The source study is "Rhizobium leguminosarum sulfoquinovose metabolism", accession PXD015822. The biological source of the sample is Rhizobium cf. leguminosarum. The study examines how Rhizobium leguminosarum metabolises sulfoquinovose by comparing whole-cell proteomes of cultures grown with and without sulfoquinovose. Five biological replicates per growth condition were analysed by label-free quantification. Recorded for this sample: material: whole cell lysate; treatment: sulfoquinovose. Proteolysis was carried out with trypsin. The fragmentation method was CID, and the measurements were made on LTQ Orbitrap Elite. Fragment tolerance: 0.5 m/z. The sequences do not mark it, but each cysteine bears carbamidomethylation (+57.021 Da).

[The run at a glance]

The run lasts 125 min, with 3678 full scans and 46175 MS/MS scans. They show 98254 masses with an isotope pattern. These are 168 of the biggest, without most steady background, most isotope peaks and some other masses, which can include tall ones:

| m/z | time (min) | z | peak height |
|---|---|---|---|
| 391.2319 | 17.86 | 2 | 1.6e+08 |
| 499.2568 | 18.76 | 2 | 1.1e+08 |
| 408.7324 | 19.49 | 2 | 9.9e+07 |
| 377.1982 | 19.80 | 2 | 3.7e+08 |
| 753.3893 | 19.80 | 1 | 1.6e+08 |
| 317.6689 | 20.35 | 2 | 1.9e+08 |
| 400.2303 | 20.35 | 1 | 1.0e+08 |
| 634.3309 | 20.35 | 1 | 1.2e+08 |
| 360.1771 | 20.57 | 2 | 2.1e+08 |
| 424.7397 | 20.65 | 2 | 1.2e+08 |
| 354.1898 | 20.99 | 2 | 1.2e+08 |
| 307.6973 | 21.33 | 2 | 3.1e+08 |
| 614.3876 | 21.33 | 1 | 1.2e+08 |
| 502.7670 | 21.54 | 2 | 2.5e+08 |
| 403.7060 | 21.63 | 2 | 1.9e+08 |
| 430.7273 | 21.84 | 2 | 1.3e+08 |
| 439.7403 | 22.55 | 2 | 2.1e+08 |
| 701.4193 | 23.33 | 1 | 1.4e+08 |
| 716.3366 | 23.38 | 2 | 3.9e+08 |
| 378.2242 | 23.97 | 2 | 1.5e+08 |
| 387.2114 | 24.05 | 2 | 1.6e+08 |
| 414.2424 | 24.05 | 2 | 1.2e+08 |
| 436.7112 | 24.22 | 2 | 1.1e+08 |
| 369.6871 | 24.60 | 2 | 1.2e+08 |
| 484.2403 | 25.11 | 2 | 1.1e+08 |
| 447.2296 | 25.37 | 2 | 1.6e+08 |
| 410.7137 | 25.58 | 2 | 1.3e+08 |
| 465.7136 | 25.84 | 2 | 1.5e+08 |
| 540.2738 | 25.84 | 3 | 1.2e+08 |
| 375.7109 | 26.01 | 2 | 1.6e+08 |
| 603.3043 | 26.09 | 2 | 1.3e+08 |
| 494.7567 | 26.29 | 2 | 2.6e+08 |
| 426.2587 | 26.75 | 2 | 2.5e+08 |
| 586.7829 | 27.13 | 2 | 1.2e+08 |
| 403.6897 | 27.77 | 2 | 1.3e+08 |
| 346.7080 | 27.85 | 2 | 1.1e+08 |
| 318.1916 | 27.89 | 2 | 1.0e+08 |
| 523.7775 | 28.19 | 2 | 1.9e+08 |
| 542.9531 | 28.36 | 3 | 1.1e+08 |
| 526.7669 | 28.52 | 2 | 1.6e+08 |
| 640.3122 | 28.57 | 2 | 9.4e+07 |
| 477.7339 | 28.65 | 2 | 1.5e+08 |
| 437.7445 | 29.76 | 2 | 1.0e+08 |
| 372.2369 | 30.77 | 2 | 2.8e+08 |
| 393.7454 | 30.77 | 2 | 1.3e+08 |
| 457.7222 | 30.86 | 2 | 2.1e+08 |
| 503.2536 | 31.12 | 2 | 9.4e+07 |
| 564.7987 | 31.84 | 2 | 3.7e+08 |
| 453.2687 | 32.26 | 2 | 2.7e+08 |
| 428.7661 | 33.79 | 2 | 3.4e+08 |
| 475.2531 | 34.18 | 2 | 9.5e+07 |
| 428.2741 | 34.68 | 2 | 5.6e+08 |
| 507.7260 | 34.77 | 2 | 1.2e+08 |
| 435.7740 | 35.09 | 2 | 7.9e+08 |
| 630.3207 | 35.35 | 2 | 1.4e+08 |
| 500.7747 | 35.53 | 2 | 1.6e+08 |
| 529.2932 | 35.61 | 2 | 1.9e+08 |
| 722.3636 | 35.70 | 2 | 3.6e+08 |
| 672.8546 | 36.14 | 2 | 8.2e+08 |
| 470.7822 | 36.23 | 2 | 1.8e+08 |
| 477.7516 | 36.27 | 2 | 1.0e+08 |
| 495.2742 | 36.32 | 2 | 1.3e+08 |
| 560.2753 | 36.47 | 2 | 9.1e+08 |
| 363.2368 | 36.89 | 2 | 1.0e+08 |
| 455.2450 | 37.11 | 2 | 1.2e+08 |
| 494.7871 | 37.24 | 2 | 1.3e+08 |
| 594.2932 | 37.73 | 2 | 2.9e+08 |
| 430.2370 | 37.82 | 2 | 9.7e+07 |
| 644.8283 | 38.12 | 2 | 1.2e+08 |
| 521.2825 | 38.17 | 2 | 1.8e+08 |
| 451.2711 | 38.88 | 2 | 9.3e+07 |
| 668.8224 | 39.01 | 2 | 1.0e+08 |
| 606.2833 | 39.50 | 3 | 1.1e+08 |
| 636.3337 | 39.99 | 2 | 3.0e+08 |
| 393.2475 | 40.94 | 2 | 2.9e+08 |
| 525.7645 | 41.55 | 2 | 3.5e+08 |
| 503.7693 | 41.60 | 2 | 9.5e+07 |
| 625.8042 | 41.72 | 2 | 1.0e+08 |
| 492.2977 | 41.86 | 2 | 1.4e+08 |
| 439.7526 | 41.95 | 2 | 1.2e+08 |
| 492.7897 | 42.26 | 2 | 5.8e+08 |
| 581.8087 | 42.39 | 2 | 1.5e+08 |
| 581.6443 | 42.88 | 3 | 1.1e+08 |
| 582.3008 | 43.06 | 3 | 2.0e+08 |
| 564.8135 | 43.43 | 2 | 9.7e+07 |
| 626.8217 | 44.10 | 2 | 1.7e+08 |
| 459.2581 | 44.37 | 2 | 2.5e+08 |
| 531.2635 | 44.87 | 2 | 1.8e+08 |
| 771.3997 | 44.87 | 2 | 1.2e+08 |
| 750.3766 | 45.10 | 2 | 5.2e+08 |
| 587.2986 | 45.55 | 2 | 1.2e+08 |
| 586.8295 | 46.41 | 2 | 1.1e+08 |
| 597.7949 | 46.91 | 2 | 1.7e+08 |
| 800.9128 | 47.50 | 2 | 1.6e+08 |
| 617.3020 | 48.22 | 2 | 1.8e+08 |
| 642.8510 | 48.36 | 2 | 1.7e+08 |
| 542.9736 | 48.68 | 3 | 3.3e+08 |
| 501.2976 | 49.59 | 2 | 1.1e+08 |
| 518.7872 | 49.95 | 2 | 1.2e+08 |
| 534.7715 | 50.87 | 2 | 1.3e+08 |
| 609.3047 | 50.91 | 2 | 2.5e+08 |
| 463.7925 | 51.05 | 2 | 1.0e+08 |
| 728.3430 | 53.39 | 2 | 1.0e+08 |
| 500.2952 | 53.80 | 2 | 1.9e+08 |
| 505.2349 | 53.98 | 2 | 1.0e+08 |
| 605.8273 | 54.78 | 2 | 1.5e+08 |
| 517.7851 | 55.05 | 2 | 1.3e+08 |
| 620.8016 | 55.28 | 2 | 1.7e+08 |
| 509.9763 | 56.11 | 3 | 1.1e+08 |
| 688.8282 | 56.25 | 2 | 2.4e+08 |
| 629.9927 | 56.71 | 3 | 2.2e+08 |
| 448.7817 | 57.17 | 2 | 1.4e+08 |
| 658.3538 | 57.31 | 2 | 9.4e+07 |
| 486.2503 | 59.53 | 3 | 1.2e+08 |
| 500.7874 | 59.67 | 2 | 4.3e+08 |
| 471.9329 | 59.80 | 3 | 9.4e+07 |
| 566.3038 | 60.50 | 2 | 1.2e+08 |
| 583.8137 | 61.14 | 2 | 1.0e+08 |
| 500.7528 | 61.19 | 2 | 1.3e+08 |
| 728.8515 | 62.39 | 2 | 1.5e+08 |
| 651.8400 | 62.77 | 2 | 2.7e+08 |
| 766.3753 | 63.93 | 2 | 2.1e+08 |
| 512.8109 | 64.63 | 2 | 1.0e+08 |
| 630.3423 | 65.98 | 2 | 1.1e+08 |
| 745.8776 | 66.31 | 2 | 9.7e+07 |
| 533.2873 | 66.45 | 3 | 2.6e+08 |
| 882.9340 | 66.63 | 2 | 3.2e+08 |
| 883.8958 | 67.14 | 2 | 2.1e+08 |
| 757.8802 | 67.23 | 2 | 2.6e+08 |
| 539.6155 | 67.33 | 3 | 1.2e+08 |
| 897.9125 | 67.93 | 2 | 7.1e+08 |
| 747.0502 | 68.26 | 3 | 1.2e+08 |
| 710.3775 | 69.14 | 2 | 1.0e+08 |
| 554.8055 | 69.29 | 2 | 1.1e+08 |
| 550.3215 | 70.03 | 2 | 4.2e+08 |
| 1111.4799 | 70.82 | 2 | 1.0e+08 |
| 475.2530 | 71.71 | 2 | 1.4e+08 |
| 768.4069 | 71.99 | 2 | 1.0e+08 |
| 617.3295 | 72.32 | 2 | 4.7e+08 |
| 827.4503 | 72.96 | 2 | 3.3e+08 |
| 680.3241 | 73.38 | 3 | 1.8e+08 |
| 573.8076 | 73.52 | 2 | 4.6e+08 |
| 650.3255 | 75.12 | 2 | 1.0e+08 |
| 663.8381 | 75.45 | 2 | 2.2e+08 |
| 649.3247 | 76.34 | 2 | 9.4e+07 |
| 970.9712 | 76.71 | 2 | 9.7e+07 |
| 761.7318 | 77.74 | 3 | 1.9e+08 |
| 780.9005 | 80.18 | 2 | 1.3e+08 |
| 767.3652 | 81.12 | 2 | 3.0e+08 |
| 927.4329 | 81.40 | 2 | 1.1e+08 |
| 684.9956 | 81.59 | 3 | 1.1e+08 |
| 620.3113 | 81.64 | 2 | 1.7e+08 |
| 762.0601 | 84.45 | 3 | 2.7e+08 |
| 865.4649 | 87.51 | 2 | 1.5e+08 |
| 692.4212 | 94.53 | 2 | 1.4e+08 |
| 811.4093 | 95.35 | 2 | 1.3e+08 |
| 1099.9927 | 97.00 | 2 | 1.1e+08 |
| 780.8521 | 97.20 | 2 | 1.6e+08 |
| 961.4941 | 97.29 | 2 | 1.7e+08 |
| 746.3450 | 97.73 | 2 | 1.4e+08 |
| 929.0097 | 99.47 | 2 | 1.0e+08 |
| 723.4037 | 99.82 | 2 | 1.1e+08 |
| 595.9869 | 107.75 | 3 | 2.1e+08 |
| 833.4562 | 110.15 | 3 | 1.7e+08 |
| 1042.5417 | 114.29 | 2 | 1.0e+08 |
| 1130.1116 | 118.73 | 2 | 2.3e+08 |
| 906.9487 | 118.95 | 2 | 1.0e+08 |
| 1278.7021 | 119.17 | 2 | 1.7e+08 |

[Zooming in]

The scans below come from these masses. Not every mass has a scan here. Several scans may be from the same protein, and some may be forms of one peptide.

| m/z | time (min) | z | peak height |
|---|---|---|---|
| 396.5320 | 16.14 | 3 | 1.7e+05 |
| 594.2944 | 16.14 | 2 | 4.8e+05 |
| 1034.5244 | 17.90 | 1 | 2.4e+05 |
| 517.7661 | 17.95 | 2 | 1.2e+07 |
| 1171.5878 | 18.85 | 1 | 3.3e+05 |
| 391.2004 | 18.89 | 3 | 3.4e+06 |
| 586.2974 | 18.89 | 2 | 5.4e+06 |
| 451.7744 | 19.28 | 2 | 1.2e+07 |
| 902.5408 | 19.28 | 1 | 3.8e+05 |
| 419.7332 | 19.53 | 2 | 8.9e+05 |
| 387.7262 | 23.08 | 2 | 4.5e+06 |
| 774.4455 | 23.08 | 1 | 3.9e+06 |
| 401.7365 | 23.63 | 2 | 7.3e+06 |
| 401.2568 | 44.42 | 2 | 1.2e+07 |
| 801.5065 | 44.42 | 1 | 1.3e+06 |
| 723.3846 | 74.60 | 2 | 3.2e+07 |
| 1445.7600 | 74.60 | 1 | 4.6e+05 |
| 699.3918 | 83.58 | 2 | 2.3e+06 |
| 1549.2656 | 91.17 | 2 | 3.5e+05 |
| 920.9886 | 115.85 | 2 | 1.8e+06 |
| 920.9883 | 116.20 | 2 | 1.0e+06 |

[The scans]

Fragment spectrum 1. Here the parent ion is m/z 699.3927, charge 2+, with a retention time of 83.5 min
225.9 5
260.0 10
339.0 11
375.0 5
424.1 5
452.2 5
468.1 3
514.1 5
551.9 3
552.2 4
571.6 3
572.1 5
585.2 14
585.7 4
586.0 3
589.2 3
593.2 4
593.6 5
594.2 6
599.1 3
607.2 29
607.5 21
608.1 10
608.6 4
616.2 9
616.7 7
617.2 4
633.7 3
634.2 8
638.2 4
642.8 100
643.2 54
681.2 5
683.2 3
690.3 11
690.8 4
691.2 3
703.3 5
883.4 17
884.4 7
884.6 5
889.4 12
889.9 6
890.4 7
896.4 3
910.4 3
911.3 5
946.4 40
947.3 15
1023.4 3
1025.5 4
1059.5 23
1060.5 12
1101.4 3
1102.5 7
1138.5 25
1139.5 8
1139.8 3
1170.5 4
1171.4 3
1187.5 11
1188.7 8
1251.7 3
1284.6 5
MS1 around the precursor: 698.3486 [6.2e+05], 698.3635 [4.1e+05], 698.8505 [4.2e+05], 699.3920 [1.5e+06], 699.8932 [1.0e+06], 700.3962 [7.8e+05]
Peak annotations: 260.0 -> y2 +LK; 375.0 -> y3 +D; 589.2 -> y5 +TL; 703.3 -> y6 +N; 889.4 -> y7 +W; 946.4 -> y8 +G; 1059.5 -> y9 +I; 1187.5 -> y10 +Q; 594.2 -> y10^2; 1284.6 -> y11 +P; 642.8 -> y11^2; 339.0 -> b3 +IPQ; 452.2 -> b4 +I; 910.4 -> b8; 1023.4 -> b9 +L; 1138.5 -> b10 +D; 1251.7 -> b11 +L; 572.1 -> y5-17; 1170.5 -> y10-17; 585.2 -> y10-18^2; 424.1 -> a4; 690.3 -> precursor-18^2; 947.3 -> y8 iso1; 1060.5 -> y9 iso1; 1139.5 -> b10 iso1; 1171.4 -> y10-17 iso1; 1188.7 -> y10 iso1
Possible peptides:
1. IPQIGWNTLDLK - near certain

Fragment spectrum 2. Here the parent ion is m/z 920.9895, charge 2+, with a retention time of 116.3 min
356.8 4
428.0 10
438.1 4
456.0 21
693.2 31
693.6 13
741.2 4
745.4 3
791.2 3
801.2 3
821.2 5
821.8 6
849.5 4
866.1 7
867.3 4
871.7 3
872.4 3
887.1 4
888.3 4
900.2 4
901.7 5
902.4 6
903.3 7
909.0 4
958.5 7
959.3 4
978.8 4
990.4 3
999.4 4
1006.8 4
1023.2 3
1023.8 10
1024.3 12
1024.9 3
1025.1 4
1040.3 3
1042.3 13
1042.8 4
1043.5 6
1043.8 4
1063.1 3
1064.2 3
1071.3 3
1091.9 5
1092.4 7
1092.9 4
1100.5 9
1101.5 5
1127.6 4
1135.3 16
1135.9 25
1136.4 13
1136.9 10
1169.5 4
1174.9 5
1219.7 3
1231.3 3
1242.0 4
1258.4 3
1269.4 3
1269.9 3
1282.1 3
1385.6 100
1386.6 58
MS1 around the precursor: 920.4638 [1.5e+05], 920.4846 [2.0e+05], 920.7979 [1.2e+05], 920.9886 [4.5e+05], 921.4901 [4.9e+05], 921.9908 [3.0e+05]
Peak annotations: 801.2 -> y7; 900.2 -> y8 +V; 1100.5 -> y10 +AE; 1385.6 -> y13 +PGM; 693.2 -> y13^2; 456.0 -> b5; 741.2 -> b8 +PGM; 1040.3 -> b11 +AEV; 438.1 -> b5-18; 1135.3 -> b12-18; 428.0 -> a5 or y4-18; 1101.5 -> y10 iso1; 1386.6 -> y13 iso1
Possible peptides:
1. GLDAVPGMAEVLIEAVEK - very likely

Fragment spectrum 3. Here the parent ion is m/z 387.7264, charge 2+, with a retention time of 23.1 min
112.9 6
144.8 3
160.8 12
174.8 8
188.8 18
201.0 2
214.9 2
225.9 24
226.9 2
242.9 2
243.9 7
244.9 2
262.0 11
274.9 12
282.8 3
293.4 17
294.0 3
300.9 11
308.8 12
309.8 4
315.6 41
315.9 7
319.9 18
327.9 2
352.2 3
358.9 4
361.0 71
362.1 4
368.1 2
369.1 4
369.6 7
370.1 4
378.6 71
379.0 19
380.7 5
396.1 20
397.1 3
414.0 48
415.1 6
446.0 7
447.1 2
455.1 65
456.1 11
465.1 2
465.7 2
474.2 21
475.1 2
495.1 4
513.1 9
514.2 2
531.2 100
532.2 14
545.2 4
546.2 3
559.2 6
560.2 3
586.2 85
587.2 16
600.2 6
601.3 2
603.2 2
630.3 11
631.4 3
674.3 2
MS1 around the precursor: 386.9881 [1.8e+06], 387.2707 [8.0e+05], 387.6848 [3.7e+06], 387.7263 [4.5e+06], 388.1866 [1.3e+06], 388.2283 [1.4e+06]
Peak annotations: 174.8 -> y1 +R; 262.0 -> y2 +S; 361.0 -> y3 +V; 474.2 -> y4 +I; 531.2 -> y5 +G; 630.3 -> y6 +V; 315.6 -> y6^2; 243.9 -> b3 +GSV; 300.9 -> b4 +G; 414.0 -> b5 +I; 513.1 -> b6 +V; 600.2 -> b7 +S; 225.9 -> b3-18; 396.1 -> b5-18; 495.1 -> b6-18; 378.6 -> precursor-18^2; 362.1 -> y3 iso1; 397.1 -> b5-18 iso1; 415.1 -> b5 iso1; 475.1 -> y4 iso1; 532.2 -> y5 iso1; 601.3 -> b7 iso1; 631.4 -> y6 iso1
Possible peptides:
1. GSVGIVSR - near certain

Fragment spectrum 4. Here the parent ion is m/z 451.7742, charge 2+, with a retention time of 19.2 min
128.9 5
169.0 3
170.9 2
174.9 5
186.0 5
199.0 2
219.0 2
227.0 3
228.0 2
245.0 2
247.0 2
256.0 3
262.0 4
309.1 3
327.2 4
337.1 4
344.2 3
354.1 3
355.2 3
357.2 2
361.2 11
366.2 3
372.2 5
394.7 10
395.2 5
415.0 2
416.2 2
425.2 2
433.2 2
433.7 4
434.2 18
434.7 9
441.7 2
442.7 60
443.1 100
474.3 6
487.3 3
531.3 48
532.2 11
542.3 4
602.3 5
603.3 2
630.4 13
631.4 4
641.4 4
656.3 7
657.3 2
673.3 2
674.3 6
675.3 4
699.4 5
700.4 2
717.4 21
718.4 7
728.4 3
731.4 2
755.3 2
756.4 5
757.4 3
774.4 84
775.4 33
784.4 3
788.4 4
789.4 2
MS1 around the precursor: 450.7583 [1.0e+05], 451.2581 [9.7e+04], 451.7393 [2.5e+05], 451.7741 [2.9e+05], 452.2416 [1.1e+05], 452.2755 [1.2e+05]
Compared with scan 3, the neutral mass is about 128.10 Da heavier. The peaks in common include scan 3's y2, y3, y4, y5 and y6. Moved by the same mass: scan 3's b3 to 372.2 (b4 here), b5 to 542.3 (b6 here), b6 to 641.4 (b7 here), b7 to 728.4 (b8 here).
Peak annotations: 262.0 -> y2 +SR; 361.2 -> y3 +V; 474.3 -> y4 +I; 531.3 -> y5 +G; 630.4 -> y6 +V; 717.4 -> y7 +S; 774.4 -> y8 +G; 186.0 -> b2 +KG; 372.2 -> b4 +SV; 542.3 -> b6 +GI; 641.4 -> b7 +V; 728.4 -> b8 +S; 699.4 -> y7-18; 756.4 -> y8-18; 169.0 -> b2-17; 256.0 -> b3-17; 354.1 -> b4-18; 355.2 -> b4-17; 443.1 -> precursor-18^2; 532.2 -> y5 iso1; 631.4 -> y6 iso1; 718.4 -> y7 iso1; 775.4 -> y8 iso1
Possible peptides:
1. KGSVGIVSR - near certain

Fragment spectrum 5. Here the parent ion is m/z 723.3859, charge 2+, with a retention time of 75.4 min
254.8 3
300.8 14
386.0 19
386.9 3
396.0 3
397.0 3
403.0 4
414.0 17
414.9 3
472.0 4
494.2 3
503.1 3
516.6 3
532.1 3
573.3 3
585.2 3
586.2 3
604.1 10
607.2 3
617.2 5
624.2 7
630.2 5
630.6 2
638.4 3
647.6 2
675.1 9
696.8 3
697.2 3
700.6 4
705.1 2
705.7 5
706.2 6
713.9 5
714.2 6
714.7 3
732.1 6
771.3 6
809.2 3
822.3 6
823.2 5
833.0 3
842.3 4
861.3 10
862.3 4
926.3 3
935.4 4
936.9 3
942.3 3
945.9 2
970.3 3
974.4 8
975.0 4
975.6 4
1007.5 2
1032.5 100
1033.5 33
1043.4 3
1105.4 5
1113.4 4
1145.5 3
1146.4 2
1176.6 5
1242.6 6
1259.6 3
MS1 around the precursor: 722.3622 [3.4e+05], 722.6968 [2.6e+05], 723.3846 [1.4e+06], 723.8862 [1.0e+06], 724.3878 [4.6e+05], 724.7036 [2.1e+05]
Peak annotations: 503.1 -> y5; 604.1 -> y6 +T; 675.1 -> y7 +A; 822.3 -> y8 +F; 935.4 -> y9 +I; 1032.5 -> y10 +P; 1145.5 -> y11 +L; 1259.6 -> y12 +N; 300.8 -> b3 +GEN; 414.0 -> b4 +L; 624.2 -> b6 +PI; 771.3 -> b7 +F; 842.3 -> b8 +A; 1113.4 -> b11 +TVA; 396.0 -> b4-18; 397.0 -> b4-17; 494.2 -> b5-17; 607.2 -> b6-17; 926.3 -> b9-17; 386.0 -> a4 or y4-18; 414.9 -> b4 iso1; 1033.5 -> y10 iso1; 1146.4 -> y11 iso1
Possible peptides:
1. GENLPIFATVAEGK - near certain

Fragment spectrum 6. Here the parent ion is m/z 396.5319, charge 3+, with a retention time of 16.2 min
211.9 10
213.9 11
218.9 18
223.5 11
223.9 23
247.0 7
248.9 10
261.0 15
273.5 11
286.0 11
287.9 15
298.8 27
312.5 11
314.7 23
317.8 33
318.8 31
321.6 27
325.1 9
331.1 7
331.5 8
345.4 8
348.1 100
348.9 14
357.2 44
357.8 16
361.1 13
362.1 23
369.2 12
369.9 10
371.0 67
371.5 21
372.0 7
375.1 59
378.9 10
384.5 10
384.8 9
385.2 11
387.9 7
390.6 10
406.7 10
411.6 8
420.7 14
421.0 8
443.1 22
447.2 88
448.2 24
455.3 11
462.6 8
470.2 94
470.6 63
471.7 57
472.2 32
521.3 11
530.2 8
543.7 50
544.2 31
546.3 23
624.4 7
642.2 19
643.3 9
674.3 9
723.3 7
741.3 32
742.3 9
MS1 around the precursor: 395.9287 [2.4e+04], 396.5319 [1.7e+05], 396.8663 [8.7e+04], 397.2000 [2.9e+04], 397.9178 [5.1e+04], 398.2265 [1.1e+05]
Peak annotations: 261.0 -> y3 +GGK; 348.1 -> y4 +S; 447.2 -> y5 +V; 546.3 -> y6 +V; 674.3 -> y8 +GA; 470.2 -> y11^2 +GHA; 543.7 -> y12^2 +M[Oxidation]; 443.1 -> b4; 286.0 -> b6^2 +AG; 642.2 -> b7 +A; 321.6 -> b7^2; 741.3 -> b8 +V; 371.0 -> b8^2; 420.7 -> b9^2 +V; 521.3 -> b12^2 +SGG; 331.1 -> y4-17; 723.3 -> b8-18; 411.6 -> b9-18^2; 455.3 -> b10-18^2; 390.6 -> precursor-18^3; 448.2 -> y5 iso1; 643.3 -> b7 iso1; 742.3 -> b8 iso1
Possible peptides:
1. TM[Oxidation]GHAGAVVSGGK - near certain

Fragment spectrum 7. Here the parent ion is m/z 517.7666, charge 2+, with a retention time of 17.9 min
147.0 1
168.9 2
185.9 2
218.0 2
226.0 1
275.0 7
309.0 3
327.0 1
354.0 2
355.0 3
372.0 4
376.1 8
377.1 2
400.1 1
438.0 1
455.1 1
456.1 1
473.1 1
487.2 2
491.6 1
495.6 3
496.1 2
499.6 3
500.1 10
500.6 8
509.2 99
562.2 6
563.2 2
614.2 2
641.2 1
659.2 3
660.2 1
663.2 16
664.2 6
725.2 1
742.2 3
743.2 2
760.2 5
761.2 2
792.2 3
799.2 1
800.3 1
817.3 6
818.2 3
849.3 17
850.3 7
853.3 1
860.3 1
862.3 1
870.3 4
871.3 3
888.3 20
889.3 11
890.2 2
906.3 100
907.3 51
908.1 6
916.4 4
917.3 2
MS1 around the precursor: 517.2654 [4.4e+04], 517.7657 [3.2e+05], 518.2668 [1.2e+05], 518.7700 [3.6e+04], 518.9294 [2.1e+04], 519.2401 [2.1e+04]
Peak annotations: 275.0 -> y3 +GAK; 376.1 -> y4 +T; 562.2 -> y5 +W; 663.2 -> y6 +T; 792.2 -> y7 +E; 849.3 -> y8 +G; 906.3 -> y9 +G; 372.0 -> b4; 473.1 -> b5 +T; 659.2 -> b6 +W; 760.2 -> b7 +T; 817.3 -> b8 +G; 888.3 -> b9 +A; 355.0 -> b4-17; 742.2 -> b7-18; 870.3 -> b9-18; 377.1 -> y4 iso1; 563.2 -> y5 iso1; 660.2 -> b6 iso1; 664.2 -> y6 iso1; 761.2 -> b7 iso1; 818.2 -> b8 iso1; 850.3 -> y8 iso1; 907.3 -> y9 iso1
Possible peptides:
1. KGGETWTGAK - near certain

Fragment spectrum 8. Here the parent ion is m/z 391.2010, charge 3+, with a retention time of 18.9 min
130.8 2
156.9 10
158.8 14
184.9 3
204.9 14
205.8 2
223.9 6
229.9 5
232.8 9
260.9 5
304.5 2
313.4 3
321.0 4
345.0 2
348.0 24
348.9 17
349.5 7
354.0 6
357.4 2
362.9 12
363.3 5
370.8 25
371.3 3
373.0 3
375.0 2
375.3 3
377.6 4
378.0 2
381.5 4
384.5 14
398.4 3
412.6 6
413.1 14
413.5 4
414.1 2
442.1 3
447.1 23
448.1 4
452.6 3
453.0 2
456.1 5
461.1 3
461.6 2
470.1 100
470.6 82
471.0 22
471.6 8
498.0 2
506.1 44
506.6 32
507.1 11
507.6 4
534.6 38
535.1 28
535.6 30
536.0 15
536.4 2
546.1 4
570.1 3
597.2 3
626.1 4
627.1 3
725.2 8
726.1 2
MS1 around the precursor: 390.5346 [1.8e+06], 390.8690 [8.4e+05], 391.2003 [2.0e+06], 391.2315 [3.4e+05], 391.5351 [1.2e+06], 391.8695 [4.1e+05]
Against scan 6, the neutral mass is about 15.99 Da lighter. Recurring here: that scan's y3, y4, y5, y6 and y11^2. Shifted by that mass, divided by the ion's charge: that scan's b7 to 626.1, b8 to 725.2, b8^2 to 362.9, b9^2 to 413.1.
Peak annotations: 260.9 -> y3 +GGK; 348.0 -> y4 +S; 447.1 -> y5 +V; 546.1 -> y6 +V; 470.1 -> y11^2; 232.8 -> b2 +TM; 498.0 -> b5 +GHA; 626.1 -> b7 +GA; 725.2 -> b8 +V; 362.9 -> b8^2; 413.1 -> b9^2 +V; 204.9 -> a2; 448.1 -> y5 iso1; 726.1 -> b8 iso1
Possible peptides:
1. TMGHAGAVVSGGK - near certain

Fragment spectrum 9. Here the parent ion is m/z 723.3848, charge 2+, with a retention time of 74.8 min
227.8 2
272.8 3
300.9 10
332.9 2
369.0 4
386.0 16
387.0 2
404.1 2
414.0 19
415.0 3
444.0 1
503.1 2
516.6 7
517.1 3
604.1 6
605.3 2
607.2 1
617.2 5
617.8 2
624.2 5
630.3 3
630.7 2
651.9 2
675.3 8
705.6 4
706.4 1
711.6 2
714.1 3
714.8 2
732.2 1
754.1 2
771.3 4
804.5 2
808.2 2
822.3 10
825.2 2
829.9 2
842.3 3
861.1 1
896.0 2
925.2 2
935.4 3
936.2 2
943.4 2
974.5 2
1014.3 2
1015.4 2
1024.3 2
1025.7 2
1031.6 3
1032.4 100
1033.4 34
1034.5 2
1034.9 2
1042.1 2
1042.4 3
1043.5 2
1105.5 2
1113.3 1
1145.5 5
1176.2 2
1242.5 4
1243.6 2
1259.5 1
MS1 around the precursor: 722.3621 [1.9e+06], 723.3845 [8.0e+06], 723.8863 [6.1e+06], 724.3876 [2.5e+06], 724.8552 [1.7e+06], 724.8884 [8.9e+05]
Same precursor as scan 5. Recurring here: that scan's b8, y5, y6, y7, y8, y9, y10 and y11.
Peak annotations: 332.9 -> y3 +EGK; 404.1 -> y4 +A; 503.1 -> y5 +V; 604.1 -> y6 +T; 675.3 -> y7 +A; 822.3 -> y8 +F; 935.4 -> y9 +I; 1032.4 -> y10 +P; 516.6 -> y10^2; 1145.5 -> y11 +L; 630.3 -> y12^2 +N; 300.9 -> b3 +GEN; 414.0 -> b4 +L; 624.2 -> b6 +PI; 771.3 -> b7 +F; 842.3 -> b8 +A; 943.4 -> b9 +T; 1042.4 -> b10 +V; 825.2 -> b8-17; 386.0 -> a4 or y4-18; 415.0 -> b4 iso1; 605.3 -> y6 iso1; 936.2 -> y9 iso1; 1033.4 -> y10 iso1; 1043.5 -> b10 iso1
Possible peptides:
1. GENLPIFATVAEGK - near certain

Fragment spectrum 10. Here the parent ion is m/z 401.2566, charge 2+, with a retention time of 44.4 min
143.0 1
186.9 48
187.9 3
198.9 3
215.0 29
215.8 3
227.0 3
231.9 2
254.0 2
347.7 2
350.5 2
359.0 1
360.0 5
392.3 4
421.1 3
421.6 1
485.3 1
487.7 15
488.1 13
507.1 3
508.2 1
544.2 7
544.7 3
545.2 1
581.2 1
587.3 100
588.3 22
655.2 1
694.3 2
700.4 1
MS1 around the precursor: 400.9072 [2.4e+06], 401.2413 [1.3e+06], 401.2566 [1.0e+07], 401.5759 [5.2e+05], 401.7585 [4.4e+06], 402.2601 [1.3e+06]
Peak annotations: 488.1 -> y4; 587.3 -> y5 +V; 350.5 -> y6^2 +L; 215.0 -> b2 +TL; 186.9 -> a2; 392.3 -> precursor-18^2; 588.3 -> y5 iso1
Possible peptides:
1. TLVEVLK - very likely

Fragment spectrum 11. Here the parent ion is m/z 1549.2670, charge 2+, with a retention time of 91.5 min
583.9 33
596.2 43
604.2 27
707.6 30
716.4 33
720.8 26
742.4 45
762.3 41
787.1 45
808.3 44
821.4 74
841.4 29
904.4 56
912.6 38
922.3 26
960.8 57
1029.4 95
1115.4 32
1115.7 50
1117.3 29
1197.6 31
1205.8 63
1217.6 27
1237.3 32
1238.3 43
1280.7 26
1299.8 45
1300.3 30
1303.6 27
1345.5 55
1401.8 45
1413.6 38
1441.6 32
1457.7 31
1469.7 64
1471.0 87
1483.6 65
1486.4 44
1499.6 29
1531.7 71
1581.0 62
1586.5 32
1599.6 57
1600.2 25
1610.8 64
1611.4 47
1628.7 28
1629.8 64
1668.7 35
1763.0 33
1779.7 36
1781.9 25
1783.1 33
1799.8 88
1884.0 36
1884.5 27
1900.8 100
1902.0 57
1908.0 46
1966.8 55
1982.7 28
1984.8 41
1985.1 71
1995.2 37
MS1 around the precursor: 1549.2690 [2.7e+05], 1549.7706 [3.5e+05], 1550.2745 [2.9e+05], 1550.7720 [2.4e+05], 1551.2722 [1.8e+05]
Peak annotations: 742.4 -> y8; 841.4 -> y9 +V; 912.6 -> y10 +A; 1299.8 -> y14; 1469.7 -> y16 +GL; 1799.8 -> y19 +SNE; 1900.8 -> y20 +T; 1238.3 -> y25^2; 922.3 -> b9; 1197.6 -> b11 +FQ; 1499.6 -> b14 +TSN; 1628.7 -> b15 +E; 904.4 -> b9-18; 1280.7 -> b12-18; 1781.9 -> y19-18 or b17-17; 1902.0 -> y20 iso1
Possible peptides:
1. SGTLTYEAVFQTSNEGLGQTTAVGIGGDPVK - very likely

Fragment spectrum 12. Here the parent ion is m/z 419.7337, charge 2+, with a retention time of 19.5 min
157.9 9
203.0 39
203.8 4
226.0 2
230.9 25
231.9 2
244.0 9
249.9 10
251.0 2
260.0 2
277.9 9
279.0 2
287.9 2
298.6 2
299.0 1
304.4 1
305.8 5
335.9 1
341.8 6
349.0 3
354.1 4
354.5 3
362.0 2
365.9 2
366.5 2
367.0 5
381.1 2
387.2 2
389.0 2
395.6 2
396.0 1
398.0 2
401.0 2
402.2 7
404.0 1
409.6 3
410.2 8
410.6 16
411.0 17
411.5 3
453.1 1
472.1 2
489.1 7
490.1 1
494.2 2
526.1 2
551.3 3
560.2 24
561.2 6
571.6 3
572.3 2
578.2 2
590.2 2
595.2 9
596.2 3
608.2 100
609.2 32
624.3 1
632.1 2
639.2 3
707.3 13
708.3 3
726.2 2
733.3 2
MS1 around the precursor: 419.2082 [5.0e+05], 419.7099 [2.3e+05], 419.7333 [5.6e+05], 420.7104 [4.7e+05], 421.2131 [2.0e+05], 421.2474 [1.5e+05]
Peak annotations: 244.0 -> y2 +PK; 381.1 -> y3 +H; 551.3 -> y5 +GI; 608.2 -> y6 +G; 707.3 -> y7 +V; 354.1 -> y7^2; 230.9 -> b2 +MV; 595.2 -> b6; 203.0 -> a2; 410.6 -> precursor-18^2; 596.2 -> b6 iso1; 609.2 -> y6 iso1; 708.3 -> y7 iso1
Possible peptides:
1. MVGGIHPK - near certain

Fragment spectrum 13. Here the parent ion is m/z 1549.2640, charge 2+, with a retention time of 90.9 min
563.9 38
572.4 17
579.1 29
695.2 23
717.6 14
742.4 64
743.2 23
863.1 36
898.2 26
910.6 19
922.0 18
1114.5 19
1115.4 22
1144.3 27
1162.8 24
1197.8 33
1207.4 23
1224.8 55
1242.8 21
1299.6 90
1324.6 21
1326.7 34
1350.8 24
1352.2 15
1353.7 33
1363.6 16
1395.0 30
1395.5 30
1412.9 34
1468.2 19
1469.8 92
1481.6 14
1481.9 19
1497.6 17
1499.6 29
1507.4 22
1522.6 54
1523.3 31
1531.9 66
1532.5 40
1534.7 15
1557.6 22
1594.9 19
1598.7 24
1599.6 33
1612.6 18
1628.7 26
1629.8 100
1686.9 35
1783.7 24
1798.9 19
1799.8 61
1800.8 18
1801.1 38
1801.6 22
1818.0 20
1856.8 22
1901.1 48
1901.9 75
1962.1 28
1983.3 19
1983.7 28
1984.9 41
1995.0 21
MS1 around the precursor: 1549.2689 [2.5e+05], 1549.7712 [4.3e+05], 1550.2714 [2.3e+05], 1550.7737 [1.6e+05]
Same precursor as scan 11. Shared peaks include that scan's b11, b14, b15, y8, y14, y16, y19 and y20.
Peak annotations: 572.4 -> y6; 742.4 -> y8 +GI; 1114.5 -> y12; 1242.8 -> y13 +Q; 1299.6 -> y14 +G; 1412.9 -> y15 +L; 1469.8 -> y16 +G; 1598.7 -> y17 +E; 1799.8 -> y19 +SN; 1901.1 -> y20 +T; 1197.8 -> b11; 1499.6 -> b14 +TSN; 1628.7 -> b15 +E; 1798.9 -> b17 +GL; 1983.7 -> b19 +GQ; 1481.6 -> b14-18; 1800.8 -> y19 iso1
Possible peptides:
1. SGTLTYEAVFQTSNEGLGQTTAVGIGGDPVK - very likely

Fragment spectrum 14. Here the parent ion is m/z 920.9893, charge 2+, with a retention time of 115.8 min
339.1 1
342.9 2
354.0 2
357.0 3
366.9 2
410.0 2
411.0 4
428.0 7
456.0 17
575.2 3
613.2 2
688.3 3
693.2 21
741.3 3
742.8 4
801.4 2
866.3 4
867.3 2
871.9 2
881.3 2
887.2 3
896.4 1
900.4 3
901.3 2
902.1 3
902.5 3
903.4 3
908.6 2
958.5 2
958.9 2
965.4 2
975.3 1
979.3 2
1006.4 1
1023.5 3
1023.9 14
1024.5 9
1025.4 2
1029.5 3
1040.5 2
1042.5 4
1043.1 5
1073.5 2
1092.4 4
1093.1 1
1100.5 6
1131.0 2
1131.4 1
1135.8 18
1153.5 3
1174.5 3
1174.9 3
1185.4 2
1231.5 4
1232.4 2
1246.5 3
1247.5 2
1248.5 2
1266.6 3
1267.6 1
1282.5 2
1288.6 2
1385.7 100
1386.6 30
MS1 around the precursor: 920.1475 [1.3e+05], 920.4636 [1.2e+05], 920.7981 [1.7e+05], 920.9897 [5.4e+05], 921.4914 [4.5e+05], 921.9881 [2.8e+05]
The same precursor as scan 2. Shared peaks include that scan's b5, b8, y7, y8, y10, y13 and y13^2.
Peak annotations: 575.2 -> y5; 688.3 -> y6 +I; 801.4 -> y7 +L; 900.4 -> y8 +V; 1029.5 -> y9 +E; 1100.5 -> y10 +A; 1231.5 -> y11 +M; 1288.6 -> y12 +G; 1385.7 -> y13 +P; 693.2 -> y13^2; 742.8 -> y14^2 +V; 456.0 -> b5; 741.3 -> b8 +PGM; 1153.5 -> b12; 1266.6 -> b13 +I; 901.3 -> y8 iso1; 1232.4 -> y11 iso1; 1267.6 -> b13 iso1; 1386.6 -> y13 iso1
Possible peptides:
1. GLDAVPGMAEVLIEAVEK - near certain

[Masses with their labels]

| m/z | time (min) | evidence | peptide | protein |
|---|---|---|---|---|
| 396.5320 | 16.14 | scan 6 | TM[Oxidation]GHAGAVVSGGK | sucD |
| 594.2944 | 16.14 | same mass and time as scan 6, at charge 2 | TM[Oxidation]GHAGAVVSGGK | sucD |
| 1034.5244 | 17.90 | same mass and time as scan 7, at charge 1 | KGGETWTGAK | sucD |
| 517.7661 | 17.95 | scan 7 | KGGETWTGAK | sucD |
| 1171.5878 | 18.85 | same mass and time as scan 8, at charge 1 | TMGHAGAVVSGGK | sucD |
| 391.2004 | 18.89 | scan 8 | TMGHAGAVVSGGK | sucD |
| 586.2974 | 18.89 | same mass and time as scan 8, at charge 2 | TMGHAGAVVSGGK | sucD |
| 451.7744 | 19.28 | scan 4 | KGSVGIVSR | sucD |
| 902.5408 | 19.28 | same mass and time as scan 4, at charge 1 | KGSVGIVSR | sucD |
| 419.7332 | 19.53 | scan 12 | MVGGIHPK | sucD |
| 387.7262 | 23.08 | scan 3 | GSVGIVSR | sucD |
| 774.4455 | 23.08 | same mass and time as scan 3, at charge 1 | GSVGIVSR | sucD |
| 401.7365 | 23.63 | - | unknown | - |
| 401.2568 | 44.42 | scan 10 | TLVEVLK | sucD |
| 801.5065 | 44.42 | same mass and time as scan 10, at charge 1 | TLVEVLK | sucD |
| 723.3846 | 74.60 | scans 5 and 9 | GENLPIFATVAEGK | sucD |
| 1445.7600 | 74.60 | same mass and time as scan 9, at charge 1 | GENLPIFATVAEGK | sucD |
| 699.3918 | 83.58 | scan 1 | IPQIGWNTLDLK | hisH |
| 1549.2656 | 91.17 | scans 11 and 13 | SGTLTYEAVFQTSNEGLGQTTAVGIGGDPVK | sucD |
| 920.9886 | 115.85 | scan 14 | GLDAVPGMAEVLIEAVEK | hisH |
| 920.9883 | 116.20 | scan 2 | GLDAVPGMAEVLIEAVEK | hisH |

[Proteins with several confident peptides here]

- Scans 1, 2 and 14: 2 peptides of Imidazole glycerol phosphate synthase subunit HisH (hisH, A0A7Y2W438, Rhizobium laguerreae). These scans cover residues 62-79 and 126-137 of its 216 residues.
- Scans 3, 4, 5, 6, 7, 8, 9, 10, 11, 12 and 13: 8 peptides of Succinate--CoA ligase [ADP-forming] subunit alpha (sucD, A0A179BZ23, Rhizobium leguminosarum). These scans cover residues 36-67, 151-190, 254-266 and 293-299 of its 300 residues.